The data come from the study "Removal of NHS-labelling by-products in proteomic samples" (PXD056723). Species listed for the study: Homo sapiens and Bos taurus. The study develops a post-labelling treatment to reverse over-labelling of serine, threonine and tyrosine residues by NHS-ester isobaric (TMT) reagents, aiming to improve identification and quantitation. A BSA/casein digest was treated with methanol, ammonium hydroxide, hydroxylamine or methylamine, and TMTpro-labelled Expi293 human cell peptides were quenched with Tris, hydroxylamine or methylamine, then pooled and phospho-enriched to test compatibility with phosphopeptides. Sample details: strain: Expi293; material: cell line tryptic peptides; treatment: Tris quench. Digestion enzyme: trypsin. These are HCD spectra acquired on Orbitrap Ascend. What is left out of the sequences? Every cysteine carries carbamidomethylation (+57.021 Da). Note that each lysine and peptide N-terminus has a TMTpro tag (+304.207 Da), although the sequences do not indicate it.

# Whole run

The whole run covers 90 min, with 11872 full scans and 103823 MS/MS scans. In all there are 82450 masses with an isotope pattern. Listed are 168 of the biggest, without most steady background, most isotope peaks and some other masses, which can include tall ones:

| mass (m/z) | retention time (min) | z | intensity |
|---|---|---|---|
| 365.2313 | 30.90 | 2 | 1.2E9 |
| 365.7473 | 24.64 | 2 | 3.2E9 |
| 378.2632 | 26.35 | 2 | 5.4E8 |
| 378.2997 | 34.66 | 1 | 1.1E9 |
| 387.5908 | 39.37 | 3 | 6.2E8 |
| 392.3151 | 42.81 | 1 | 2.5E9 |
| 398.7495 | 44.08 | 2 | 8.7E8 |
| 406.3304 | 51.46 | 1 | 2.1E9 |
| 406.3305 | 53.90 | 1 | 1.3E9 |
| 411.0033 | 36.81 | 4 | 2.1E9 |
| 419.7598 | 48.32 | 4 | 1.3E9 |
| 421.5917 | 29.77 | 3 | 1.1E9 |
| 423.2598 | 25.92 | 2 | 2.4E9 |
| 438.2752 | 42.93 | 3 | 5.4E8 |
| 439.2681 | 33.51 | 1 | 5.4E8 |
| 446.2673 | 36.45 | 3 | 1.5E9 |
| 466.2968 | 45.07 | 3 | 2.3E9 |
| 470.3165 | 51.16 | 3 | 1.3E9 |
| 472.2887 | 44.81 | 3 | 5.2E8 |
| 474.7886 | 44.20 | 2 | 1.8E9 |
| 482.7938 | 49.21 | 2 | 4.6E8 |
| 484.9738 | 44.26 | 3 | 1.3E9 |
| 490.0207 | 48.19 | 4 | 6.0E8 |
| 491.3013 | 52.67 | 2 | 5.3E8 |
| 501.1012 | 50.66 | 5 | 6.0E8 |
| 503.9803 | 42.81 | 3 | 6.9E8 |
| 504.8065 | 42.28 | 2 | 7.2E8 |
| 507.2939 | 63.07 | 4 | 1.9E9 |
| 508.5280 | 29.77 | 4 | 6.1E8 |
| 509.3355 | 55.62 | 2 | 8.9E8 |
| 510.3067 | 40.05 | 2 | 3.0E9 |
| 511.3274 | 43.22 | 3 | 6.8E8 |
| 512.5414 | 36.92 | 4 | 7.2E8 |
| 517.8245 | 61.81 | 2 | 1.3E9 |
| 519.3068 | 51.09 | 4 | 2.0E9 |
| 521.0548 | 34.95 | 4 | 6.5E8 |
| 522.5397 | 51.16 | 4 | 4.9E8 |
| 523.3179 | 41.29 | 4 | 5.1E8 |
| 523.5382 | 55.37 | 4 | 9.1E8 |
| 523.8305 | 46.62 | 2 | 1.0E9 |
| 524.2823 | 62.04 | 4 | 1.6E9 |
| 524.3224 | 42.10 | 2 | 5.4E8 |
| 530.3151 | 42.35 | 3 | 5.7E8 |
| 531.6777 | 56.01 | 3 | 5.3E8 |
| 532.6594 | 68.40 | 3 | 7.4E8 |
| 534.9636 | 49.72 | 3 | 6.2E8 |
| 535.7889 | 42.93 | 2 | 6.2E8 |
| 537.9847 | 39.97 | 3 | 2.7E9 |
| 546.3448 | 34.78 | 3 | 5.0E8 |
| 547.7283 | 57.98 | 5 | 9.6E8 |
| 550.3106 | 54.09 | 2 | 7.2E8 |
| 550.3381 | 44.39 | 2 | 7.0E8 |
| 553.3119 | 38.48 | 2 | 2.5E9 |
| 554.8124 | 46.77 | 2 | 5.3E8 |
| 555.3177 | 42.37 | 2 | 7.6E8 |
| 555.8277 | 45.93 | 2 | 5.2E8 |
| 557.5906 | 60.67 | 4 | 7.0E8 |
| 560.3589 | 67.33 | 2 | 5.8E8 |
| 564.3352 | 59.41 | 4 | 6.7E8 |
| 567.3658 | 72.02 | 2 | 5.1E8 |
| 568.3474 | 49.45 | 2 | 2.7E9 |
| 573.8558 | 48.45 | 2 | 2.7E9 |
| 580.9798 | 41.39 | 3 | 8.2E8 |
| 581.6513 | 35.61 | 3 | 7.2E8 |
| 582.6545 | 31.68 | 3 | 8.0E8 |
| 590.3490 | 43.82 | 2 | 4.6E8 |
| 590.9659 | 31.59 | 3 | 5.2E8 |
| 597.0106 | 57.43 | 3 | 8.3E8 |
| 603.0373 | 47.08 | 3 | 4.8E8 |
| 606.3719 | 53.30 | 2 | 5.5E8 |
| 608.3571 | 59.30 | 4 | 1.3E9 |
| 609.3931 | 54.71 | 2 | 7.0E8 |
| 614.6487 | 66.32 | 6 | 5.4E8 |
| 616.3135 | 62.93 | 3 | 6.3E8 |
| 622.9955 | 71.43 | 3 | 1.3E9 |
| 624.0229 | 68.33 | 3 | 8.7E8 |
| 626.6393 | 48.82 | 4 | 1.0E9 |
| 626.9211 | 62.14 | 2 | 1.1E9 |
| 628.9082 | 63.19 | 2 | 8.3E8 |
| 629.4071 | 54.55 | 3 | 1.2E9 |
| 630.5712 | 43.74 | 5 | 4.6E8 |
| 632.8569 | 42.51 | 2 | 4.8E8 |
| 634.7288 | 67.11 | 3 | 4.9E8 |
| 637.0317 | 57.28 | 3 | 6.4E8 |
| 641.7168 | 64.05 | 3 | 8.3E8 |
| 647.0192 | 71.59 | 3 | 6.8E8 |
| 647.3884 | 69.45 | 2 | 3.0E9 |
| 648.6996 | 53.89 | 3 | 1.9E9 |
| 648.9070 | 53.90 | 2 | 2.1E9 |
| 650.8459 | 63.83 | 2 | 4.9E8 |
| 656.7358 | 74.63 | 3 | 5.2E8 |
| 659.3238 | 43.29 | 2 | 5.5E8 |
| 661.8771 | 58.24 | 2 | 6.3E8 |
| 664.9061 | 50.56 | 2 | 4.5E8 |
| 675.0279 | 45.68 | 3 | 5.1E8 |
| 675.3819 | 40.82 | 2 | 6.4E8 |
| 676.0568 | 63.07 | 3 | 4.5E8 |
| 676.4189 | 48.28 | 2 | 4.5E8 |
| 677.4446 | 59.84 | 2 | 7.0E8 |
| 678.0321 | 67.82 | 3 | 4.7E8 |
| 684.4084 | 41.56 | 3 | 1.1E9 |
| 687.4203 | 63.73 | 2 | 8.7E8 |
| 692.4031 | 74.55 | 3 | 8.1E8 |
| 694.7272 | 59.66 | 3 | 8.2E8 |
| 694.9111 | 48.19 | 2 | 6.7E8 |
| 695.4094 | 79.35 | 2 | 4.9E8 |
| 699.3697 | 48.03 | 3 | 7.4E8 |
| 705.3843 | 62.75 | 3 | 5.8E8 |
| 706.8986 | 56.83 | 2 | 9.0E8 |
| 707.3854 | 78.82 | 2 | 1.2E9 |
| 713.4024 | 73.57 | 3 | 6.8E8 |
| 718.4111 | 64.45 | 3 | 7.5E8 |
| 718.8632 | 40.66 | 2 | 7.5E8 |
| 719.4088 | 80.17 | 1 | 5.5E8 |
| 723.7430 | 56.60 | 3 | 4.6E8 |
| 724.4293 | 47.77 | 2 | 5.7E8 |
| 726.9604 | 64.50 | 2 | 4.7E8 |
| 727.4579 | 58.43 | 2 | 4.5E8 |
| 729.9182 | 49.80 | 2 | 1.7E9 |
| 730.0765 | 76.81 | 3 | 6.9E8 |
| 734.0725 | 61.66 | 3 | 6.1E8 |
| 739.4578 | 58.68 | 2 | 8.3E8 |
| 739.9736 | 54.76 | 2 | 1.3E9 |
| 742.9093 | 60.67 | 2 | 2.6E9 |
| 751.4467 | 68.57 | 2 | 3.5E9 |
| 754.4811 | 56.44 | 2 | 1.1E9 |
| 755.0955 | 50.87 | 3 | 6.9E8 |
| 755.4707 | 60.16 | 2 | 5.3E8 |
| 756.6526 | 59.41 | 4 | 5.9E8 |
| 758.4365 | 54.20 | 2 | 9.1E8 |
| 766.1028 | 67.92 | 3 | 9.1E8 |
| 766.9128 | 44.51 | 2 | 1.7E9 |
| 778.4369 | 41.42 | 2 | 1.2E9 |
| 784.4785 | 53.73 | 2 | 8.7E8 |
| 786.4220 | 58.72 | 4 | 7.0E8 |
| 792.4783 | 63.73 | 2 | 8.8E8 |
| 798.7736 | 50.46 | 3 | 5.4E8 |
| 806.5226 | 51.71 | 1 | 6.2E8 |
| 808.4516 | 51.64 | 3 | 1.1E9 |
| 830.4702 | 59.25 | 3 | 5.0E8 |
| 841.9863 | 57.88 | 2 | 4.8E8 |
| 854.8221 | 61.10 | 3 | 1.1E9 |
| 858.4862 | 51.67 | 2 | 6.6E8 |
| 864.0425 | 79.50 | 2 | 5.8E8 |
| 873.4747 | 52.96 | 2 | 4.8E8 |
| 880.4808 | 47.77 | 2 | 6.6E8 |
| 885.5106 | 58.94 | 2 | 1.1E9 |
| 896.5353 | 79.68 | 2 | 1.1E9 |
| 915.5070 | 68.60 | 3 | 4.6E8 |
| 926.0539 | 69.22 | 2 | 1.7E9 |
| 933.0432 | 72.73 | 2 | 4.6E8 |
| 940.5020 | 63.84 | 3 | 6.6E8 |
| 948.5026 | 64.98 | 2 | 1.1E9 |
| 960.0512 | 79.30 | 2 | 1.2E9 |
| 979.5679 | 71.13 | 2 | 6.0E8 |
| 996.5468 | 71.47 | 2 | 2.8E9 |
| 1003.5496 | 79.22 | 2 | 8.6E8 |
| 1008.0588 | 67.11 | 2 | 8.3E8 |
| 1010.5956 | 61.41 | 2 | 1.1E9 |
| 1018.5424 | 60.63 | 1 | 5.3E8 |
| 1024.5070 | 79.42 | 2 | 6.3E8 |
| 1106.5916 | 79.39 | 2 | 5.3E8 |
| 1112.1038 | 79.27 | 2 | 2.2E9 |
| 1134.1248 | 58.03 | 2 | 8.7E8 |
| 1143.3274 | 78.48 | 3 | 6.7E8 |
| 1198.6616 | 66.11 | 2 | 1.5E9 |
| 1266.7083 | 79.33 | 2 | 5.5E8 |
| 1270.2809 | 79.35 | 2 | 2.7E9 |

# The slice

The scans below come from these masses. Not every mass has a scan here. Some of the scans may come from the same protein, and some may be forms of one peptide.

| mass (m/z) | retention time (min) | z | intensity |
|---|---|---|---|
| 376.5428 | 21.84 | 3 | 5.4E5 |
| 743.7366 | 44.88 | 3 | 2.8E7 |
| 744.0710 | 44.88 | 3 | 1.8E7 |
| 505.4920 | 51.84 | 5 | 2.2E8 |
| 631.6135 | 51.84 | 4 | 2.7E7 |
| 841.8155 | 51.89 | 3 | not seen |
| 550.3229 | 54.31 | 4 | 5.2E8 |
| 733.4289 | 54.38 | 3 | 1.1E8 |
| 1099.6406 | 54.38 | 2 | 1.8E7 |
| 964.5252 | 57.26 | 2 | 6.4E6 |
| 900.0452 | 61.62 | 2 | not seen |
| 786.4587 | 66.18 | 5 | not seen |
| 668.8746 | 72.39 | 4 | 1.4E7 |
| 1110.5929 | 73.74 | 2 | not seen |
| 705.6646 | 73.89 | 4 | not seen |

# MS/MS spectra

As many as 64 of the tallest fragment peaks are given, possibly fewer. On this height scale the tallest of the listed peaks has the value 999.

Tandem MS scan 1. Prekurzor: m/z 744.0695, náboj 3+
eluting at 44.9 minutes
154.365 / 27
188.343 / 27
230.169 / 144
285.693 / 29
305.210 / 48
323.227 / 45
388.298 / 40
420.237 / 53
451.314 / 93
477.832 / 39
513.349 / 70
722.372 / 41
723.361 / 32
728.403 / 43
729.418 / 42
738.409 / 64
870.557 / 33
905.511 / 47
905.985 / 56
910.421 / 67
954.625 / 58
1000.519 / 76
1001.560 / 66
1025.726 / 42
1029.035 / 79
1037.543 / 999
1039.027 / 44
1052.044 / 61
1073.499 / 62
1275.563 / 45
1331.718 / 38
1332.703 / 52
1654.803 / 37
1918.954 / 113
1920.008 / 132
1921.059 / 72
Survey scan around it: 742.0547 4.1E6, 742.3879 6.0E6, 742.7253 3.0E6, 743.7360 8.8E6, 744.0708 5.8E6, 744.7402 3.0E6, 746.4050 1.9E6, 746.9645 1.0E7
Fragment annotation:
- y1+ +K, 451.314
- y3++ +AK, 477.832
- y4++ +A, 513.349
- y11++, 905.511
- b1+ +D, 420.237
- b4+ +NST, 722.372
- b6+ +MG, 910.421
- b7+ +Y, 1073.499
- b9+ +MA, 1275.563
Leading candidate: DNSTMGYMAAKK isolated at M+1 (confidence 99%)
Source protein: Heat shock protein HSP 90-alpha (HSP90AA1, P07900)

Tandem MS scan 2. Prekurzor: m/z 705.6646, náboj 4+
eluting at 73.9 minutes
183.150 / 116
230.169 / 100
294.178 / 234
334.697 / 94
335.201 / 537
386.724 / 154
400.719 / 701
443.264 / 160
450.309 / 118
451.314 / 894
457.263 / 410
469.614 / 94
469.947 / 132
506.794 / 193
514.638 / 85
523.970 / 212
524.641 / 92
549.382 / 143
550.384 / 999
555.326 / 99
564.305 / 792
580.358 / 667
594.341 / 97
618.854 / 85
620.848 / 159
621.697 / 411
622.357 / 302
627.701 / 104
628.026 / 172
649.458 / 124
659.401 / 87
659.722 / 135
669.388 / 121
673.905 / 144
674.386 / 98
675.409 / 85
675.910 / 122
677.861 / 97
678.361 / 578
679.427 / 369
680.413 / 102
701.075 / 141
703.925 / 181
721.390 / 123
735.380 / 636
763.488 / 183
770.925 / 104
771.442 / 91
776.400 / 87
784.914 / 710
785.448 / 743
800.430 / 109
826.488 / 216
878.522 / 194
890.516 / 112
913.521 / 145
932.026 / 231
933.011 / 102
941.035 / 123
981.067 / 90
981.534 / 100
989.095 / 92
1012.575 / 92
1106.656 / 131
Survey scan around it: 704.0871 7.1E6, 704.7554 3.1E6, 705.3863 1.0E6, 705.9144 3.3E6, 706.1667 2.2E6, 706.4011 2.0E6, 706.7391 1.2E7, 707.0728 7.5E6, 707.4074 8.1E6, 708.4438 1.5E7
Fragment annotation:
- y1+ +K, 451.314
- y2+ +E, 580.358
- y3+ +V, 679.427
- y4+ +F, 826.488
- b6++, 675.409
- b7++ +G, 703.925
- b7+++, 469.614
- b8++ +Y, 785.448
- b8+++, 523.970
- b10++ +PI, 890.516
- b11++ +T, 941.035
- b11+++, 627.701
- b11-H2O++, 932.026
- b7+++ isotope, 469.947
- b6++ isotope, 675.910
Leading candidate: KHSQFIGYPITLFVEK (confidence 99%)
Source protein: Heat shock protein HSP 90-alpha (HSP90AA1, P07900) (or a close relative)

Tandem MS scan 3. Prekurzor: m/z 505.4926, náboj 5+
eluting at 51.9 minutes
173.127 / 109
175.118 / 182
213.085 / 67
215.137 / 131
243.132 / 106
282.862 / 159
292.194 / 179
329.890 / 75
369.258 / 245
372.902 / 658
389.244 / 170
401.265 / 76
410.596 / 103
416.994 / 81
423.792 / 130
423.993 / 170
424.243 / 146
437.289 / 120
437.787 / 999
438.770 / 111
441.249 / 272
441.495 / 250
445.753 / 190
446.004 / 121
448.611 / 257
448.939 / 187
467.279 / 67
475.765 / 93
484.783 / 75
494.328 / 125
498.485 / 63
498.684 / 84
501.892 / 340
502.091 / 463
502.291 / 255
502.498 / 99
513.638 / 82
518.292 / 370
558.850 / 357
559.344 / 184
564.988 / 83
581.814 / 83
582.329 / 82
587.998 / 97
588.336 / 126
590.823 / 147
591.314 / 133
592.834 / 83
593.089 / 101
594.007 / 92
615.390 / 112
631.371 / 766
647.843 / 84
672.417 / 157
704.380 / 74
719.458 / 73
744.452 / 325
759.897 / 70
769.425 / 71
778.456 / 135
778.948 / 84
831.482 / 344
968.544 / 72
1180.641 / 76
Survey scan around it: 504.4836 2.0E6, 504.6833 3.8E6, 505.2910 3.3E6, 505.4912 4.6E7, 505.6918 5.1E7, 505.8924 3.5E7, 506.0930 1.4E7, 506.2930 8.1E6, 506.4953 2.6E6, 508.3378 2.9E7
Fragment annotation:
- y1+ +R, 175.118
- y3+ +TL, 389.244
- y4+ +E, 518.292
- y5+ +I, 631.371
- y6+ +I, 744.452
- y7+ +S, 831.482
- y8+ +H, 968.544
- y8++, 484.783
- y10+ +PD, 1180.641
- y10++, 590.823
- y11++ +N, 647.843
- y12++ +I, 704.380
- b1++ +K, 369.258
- b2++ +H, 437.787
- b2+++, 292.194
- b3++ +L, 494.328
- b3+++, 329.890
- b4++ +E, 558.850
- b4+++, 372.902
- b5++ +I, 615.390
- b5+++, 410.596
- b6++ +N, 672.417
- b6+++, 448.611
- b8++ +PD, 778.456
- b9+++ +H, 564.988
- b10+++ +S, 594.007
- y8-H2O++, 475.765
- y10-H2O++, 581.814
- y13-H2O++, 759.897
- p-H2O^5, 501.892
- p-NH3^5, 502.091
- int(PD), 213.085
- int(TL), 215.137
- int(LE), 243.132
- p-NH3^5 isotope, 502.291
Leading candidate: KHLEINPDHSIIETLR (confidence 99%)
Source protein: Heat shock protein HSP 90-alpha (HSP90AA1, P07900)

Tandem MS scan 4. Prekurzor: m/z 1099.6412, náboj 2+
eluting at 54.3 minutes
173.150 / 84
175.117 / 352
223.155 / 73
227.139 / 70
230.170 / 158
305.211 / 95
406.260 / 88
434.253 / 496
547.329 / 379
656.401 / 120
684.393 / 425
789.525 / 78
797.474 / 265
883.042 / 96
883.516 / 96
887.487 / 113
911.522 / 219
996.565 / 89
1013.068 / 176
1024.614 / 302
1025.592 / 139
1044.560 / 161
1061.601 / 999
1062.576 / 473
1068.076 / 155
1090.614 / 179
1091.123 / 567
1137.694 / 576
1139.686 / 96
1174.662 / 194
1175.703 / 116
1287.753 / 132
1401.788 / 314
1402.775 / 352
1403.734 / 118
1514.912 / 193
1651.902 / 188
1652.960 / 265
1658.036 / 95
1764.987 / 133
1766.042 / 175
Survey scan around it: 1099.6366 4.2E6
Fragment annotation:
- y1+ +R, 175.117
- y6+, 1061.601
- y7+ +I, 1174.662
- y8+ +L, 1287.753
- y9+ +N, 1401.788
- y10+ +I, 1514.912
- b1+ +E, 434.253
- b2+ +L, 547.329
- b3+ +H, 684.393
- b4+ +I, 797.474
- b5+ +N, 911.522
- b6+ +L, 1024.614
- b7+ +I, 1137.694
- y6-NH3+, 1044.560
- a1+, 406.260
- a3+, 656.401
- p-H2O++, 1090.614
- p-NH3++, 1091.123
- int(PNKQD), 887.487
- intact tag, 305.211
Leading candidate: ELHINLIPNKQDR (confidence 99%)
Source protein: Heat shock protein HSP 90-alpha (HSP90AA1, P07900)

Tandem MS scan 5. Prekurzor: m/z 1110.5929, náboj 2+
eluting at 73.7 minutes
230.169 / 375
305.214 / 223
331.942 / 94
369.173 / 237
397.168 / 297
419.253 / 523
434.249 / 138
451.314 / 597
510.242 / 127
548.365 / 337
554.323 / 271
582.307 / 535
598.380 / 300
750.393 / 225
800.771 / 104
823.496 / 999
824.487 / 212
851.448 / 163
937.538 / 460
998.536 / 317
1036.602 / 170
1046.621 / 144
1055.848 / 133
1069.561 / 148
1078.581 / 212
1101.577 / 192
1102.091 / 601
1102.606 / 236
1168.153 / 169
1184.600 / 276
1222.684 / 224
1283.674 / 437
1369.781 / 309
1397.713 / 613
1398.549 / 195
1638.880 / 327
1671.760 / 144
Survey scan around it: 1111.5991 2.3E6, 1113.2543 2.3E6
Fragment annotation:
- y1+ +K, 451.314
- y2+ +F, 598.380
- y4+ +PQ, 823.496
- y5+ +N, 937.538
- y6+ +V, 1036.602
- y7+ +W, 1222.684
- y8+ +F, 1369.781
- y11+ +PAT, 1638.880
- b1+ +N, 419.253
- b2+ +Y, 582.307
- b4+ +PA, 750.393
- b5+ +T, 851.448
- b6+ +F, 998.536
- b7+ +W, 1184.600
- b8+ +V, 1283.674
- b9+ +N, 1397.713
- a2+, 554.323
- p-H2O++, 1101.577
- p-NH3++, 1102.091
- intact tag, 305.214
Leading candidate: NYPATFWVNPQFK (confidence 99%)
Source protein: Calpain-1 catalytic subunit (CAPN1, P07384)

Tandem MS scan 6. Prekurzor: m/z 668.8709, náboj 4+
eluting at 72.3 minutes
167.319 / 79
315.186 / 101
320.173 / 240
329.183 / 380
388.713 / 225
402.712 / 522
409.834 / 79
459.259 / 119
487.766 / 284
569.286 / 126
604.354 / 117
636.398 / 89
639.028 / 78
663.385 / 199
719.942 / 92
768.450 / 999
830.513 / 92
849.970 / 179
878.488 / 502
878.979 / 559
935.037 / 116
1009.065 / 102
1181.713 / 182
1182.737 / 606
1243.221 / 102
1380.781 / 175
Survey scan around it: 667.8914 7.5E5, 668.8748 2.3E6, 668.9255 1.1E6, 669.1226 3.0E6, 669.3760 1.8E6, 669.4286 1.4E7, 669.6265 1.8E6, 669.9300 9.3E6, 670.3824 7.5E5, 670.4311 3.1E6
Fragment annotation:
- y8++, 663.385
- y10++ +PI, 768.450
- y11++ +Y, 849.970
- y12++ +G, 878.488
- y13++ +I, 935.037
- b3++ +HSQ, 329.183
- b4++ +F, 402.712
- b5++ +I, 459.259
- b6++ +G, 487.766
- y7-NH3++, 604.354
- b3-H2O++, 320.173
Leading candidate: HSQFIGYPITLFVEKER (confidence 90%)
Source protein: Heat shock protein HSP 90-alpha (HSP90AA1, P07900)

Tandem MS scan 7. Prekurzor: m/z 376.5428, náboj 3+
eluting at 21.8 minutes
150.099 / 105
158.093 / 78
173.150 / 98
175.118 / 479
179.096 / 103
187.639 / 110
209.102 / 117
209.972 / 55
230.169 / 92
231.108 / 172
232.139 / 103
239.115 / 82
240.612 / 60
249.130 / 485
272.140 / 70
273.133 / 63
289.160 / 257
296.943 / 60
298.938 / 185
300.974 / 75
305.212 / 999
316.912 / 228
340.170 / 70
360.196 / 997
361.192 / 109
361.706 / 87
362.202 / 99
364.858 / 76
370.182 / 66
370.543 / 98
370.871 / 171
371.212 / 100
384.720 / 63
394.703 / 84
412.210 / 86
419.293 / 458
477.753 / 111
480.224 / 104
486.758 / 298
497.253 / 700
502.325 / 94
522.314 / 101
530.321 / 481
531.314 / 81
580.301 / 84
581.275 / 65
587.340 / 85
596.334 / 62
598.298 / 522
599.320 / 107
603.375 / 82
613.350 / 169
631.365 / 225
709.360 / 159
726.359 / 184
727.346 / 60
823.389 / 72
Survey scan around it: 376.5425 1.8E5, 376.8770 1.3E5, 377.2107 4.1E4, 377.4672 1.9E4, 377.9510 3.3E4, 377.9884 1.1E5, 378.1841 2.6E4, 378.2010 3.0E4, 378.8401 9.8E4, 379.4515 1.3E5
Fragment annotation:
- y1+ +R, 175.118
- y2+ +N, 289.160
- y3+ +A, 360.196
- y4+ +H, 497.253
- y4++, 249.130
- y5+ +T, 598.298
- y6+ +Q, 726.359
- b2+ +PQ, 530.321
- b3+ +T, 631.365
- b4++ +H, 384.720
- y1-NH3+, 158.093
- y4-NH3+, 480.224
- y5-NH3+, 581.275
- b3-H2O+, 613.350
- a2+, 502.325
- a3+, 603.375
- p-H2O+++, 370.543
- p-NH3+++, 370.871
- int(HA), 209.102
- intact tag, 305.212
Leading candidate: PQTHANR (confidence 99%)
Source protein: Heat shock protein HSP 90-alpha (HSP90AA1, P07900) (or a close relative)

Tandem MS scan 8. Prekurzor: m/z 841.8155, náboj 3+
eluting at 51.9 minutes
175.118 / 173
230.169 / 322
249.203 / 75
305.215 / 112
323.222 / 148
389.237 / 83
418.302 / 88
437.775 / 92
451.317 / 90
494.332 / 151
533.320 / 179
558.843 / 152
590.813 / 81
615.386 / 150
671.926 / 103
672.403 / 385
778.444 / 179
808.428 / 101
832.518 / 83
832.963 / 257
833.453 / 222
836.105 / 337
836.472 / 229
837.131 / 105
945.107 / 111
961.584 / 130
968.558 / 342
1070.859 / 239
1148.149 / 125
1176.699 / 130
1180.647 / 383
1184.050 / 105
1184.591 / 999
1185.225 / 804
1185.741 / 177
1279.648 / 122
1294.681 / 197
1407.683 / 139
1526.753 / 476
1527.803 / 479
The same neutral mass as scan 3, at another charge and at about the same time. Shared peaks include that scan's b3++, b5++, b8++, y1+, y8+, y10+ and y10++.
Fragment annotation:
- y1+ +R, 175.118
- y8+, 968.558
- y10+ +PD, 1180.647
- y10++, 590.813
- y11+ +N, 1294.681
- b3++ +KHL, 494.332
- b5++ +EI, 615.386
- b8++ +NPD, 778.444
- intact tag, 305.215
Leading candidate: KHLEINPDHSIIETLR (confidence 90%)
Source protein: Heat shock protein HSP 90-alpha (HSP90AA1, P07900)

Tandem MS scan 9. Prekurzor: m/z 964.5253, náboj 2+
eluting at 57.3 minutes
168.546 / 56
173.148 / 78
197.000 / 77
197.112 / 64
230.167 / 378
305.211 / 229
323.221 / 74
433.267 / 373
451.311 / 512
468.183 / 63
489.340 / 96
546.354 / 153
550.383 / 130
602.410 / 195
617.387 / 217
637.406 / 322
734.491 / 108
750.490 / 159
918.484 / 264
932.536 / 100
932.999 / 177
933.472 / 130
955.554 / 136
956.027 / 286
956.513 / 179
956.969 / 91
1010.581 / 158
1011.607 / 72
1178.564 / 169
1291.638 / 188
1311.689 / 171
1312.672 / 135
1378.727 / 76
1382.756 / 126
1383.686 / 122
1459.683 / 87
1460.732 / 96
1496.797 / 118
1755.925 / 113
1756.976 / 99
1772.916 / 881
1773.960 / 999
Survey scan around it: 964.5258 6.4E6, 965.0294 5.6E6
Fragment annotation:
- y1+ +K, 451.311
- y2+ +V, 550.383
- y3+ +S, 637.406
- y4+ +I, 750.490
- y6+ +ME, 1010.581
- y9+ +GED, 1311.689
- b1+ +Q, 433.267
- b2+ +L, 546.354
- b3+ +A, 617.387
- b6+ +GED, 918.484
- b8+ +ME, 1178.564
- b9+ +I, 1291.638
- b11-NH3+, 1460.732
- p-NH3++, 956.027
- intact tag, 305.211
Leading candidate: QLAGEDMEISVK (confidence 99%)
Source protein: Calpain-1 catalytic subunit (CAPN1, P07384)

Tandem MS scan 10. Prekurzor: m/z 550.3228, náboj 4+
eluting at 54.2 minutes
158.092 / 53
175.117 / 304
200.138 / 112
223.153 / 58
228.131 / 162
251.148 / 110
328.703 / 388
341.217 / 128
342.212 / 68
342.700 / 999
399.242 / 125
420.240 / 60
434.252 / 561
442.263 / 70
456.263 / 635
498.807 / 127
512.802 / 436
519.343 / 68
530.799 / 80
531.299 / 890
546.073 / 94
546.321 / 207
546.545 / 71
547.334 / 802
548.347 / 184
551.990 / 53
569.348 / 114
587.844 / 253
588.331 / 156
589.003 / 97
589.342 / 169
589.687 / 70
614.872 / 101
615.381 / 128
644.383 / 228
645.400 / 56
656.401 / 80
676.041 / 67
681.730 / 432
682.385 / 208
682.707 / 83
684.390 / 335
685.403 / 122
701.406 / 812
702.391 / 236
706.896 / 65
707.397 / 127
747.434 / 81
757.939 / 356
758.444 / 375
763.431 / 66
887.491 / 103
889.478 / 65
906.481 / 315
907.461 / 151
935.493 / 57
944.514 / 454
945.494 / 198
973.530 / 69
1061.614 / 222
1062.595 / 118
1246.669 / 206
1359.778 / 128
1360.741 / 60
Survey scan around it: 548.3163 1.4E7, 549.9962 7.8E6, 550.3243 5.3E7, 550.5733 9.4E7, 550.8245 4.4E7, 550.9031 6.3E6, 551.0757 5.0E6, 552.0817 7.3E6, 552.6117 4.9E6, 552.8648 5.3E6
The same neutral mass as scan 4, at another charge and at about the same time. Shared peaks include that scan's b1+, b2+, b3+ and y1+.
Fragment annotation:
- y1+ +R, 175.117
- y6++, 531.299
- y7++ +I, 587.844
- y8++ +L, 644.383
- y9++ +N, 701.406
- y10++ +I, 757.939
- y12+++ +LH, 589.003
- b1+ +E, 434.252
- b2+ +L, 547.334
- b3+ +H, 684.390
- b3++, 342.700
- b4++ +I, 399.242
- b5++ +N, 456.263
- b6++ +L, 512.802
- b7++ +I, 569.348
- y1-NH3+, 158.092
- a2+, 519.343
- a3+, 656.401
- p-NH3++++, 546.073
- int(IN-CO), 200.138
- int(LH-CO), 223.153
- int(IN), 228.131
- int(LH), 251.148
- int(INL), 341.217
- p-NH3++++ isotope, 546.321
- y12+++ isotope, 589.342
- y10++ isotope, 758.444
Leading candidate: ELHINLIPNKQDR (confidence 99%)
Source protein: Heat shock protein HSP 90-alpha (HSP90AA1, P07900)

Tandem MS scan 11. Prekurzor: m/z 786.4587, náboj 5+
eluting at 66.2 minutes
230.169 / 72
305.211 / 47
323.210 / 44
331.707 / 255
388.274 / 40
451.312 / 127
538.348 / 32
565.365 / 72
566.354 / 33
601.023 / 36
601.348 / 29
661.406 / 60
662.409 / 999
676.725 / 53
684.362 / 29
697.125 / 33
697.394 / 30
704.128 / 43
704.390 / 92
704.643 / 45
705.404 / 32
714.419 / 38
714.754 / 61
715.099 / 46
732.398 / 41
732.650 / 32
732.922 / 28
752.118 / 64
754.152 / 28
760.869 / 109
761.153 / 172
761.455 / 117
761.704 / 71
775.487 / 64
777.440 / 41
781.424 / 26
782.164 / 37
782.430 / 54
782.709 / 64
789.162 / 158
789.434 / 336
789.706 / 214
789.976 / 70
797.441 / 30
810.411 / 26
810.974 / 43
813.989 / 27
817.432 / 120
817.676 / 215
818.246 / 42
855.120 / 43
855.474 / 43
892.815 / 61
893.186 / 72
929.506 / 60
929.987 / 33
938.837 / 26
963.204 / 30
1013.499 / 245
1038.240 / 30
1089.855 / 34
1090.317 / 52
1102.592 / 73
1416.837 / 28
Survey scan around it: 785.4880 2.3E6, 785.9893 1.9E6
Fragment annotation:
- y1+ +K, 451.312
- y2+ +N, 565.365
- y3+ +P, 662.409
- y3++, 331.707
- y4+ +I, 775.487
- b3+ +YES, 684.362
- b4+ +L, 797.441
- b6+ +TD, 1013.499
- b11++, 929.506
- b15+++, 855.120
- b16+++ +L, 892.815
- intact tag, 305.211
Leading candidate: YESLTDPSKLDSGKELHINLIPNK (confidence 90%)
Source protein: Heat shock protein HSP 90-alpha (HSP90AA1, P07900) (or a close relative)

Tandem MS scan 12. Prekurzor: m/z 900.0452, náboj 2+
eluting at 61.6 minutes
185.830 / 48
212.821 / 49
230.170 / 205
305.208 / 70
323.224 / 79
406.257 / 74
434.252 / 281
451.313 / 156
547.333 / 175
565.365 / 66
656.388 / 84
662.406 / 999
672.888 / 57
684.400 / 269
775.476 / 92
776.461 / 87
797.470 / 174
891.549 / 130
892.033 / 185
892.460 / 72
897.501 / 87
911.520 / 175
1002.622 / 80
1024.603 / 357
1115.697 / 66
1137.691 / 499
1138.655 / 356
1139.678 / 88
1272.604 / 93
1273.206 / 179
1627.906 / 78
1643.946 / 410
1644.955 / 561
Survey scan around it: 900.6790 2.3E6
Against scan 10, the neutral mass is about 399.19 Da lighter. Recurring here: that scan's b1+, b2+ and b3+.
Fragment annotation:
- y1+ +K, 451.313
- y2+ +N, 565.365
- y3+ +P, 662.406
- y6+ +NLI, 1002.622
- y7+ +I, 1115.697
- b1+ +E, 434.252
- b2+ +L, 547.333
- b3+ +H, 684.400
- b4+ +I, 797.470
- b5+ +N, 911.520
- b6+ +L, 1024.603
- b7+ +I, 1137.691
- a1+, 406.257
- a3+, 656.388
- p-NH3++, 891.549
Leading candidate: ELHINLIPNK (confidence 99%)
Source protein: Heat shock protein HSP 90-alpha (HSP90AA1, P07900) (or a close relative)

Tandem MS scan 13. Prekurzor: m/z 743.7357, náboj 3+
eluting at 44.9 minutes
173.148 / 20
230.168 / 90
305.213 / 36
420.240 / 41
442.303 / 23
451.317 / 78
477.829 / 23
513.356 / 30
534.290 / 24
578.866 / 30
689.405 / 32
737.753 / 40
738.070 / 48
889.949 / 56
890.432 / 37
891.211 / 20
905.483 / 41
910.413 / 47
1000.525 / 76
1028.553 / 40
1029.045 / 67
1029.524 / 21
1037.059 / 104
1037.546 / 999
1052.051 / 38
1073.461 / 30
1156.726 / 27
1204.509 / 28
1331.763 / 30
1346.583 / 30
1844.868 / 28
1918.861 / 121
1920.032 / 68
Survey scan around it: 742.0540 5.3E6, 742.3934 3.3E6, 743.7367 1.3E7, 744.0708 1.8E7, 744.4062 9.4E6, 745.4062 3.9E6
Fragment annotation:
- y1+ +K, 451.317
- y2++ +K, 442.303
- y3++ +A, 477.829
- y4++ +A, 513.356
- y5+ +M, 1156.726
- y5++, 578.866
- y11++, 905.483
- b1+ +D, 420.240
- b2+ +N, 534.290
- b6+, 910.413
- b7+ +Y, 1073.461
- b8+ +M, 1204.509
- b10+ +AA, 1346.583
- b11++ +K, 889.949
- p-H2O+++, 737.753
- p-NH3+++, 738.070
- intact tag, 305.213
Leading candidate: DNSTMGYMAAKK (confidence 99%)
Source protein: Heat shock protein HSP 90-alpha (HSP90AA1, P07900)

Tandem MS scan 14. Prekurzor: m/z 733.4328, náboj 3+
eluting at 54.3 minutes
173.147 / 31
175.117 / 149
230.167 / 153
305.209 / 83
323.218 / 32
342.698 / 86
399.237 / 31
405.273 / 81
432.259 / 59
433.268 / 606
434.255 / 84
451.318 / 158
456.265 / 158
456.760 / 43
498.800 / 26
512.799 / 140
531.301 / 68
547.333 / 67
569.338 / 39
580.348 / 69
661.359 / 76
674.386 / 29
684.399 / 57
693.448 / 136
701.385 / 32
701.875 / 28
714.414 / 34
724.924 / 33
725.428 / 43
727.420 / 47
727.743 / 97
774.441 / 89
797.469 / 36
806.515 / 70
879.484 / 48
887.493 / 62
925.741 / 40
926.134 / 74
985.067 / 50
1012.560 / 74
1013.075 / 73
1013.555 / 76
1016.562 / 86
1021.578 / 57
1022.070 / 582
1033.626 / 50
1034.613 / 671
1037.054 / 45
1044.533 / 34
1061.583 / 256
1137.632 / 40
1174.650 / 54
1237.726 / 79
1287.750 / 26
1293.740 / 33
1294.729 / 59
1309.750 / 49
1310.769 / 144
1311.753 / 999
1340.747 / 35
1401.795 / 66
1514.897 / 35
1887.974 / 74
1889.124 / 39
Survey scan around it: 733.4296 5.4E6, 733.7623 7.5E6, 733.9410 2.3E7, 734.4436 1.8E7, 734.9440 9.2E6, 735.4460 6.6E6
The same neutral mass as scan 4, in a different charge state and at about the same time. The peaks in common include scan 4's b3+, b4+, y1+, y6+, y7+, y8+, y9+ and y10+.
Fragment annotation:
- y1+ +R, 175.117
- y6+, 1061.583
- y6++, 531.301
- y7+ +I, 1174.650
- y8+ +L, 1287.750
- y9+ +N, 1401.795
- y10+ +I, 1514.897
- b1+ +E, 434.255
- b2+ +L, 547.333
- b3+ +H, 684.399
- b3++, 342.698
- b4+ +I, 797.469
- b4++, 399.237
- b5++ +N, 456.265
- b6++ +L, 512.799
- b7++ +I, 569.338
- b12++, 1012.560
- p-H2O+++, 727.420
- p-NH3+++, 727.743
- intact tag, 305.209
Leading candidate: ELHINLIPNKQDR (confidence 99%)
Source protein: Heat shock protein HSP 90-alpha (HSP90AA1, P07900)
Probable co-eluting peptide: QPMILEK [z=2] - b3+ 661.359, b4+ 774.441, y4+ 806.515, b6+ 1016.562, y6+ 1034.613

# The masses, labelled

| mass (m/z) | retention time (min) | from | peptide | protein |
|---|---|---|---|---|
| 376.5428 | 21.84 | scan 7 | PQTHANR | HSP90AA1 (or a close relative) |
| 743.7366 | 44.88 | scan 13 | DNSTMGYMAAKK | HSP90AA1 |
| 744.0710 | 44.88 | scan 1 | DNSTMGYMAAKK isolated at M+1 | HSP90AA1 |
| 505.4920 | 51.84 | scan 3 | KHLEINPDHSIIETLR | HSP90AA1 |
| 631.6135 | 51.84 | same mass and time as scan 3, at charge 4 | KHLEINPDHSIIETLR | HSP90AA1 |
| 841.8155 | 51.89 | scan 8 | KHLEINPDHSIIETLR | HSP90AA1 |
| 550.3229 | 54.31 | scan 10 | ELHINLIPNKQDR | HSP90AA1 |
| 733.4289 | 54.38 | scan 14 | ELHINLIPNKQDR | HSP90AA1 |
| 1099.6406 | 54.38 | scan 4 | ELHINLIPNKQDR | HSP90AA1 |
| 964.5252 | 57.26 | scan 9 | QLAGEDMEISVK | CAPN1 |
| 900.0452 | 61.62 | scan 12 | ELHINLIPNK | HSP90AA1 (or a close relative) |
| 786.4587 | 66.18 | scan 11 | YESLTDPSKLDSGKELHINLIPNK | HSP90AA1 (or a close relative) |
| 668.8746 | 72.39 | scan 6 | HSQFIGYPITLFVEKER | HSP90AA1 |
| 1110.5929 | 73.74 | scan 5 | NYPATFWVNPQFK | CAPN1 |
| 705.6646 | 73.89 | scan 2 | KHSQFIGYPITLFVEK | HSP90AA1 (or a close relative) |

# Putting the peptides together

- Scans 1, 2, 3, 4, 6, 7, 8, 10, 11, 12, 13 and 14: 8 peptides of Heat shock protein HSP 90-alpha (HSP90AA1, P07900). These scans cover residues 61-87, 209-226, 621-647 and 681-687 of its 732 residues. 4 of the peptides could also come from a close relative.
- Scans 5 and 9: 2 peptides of Calpain-1 catalytic subunit (CAPN1, P07384). These scans cover residues 386-398 and 553-564 of its 714 residues.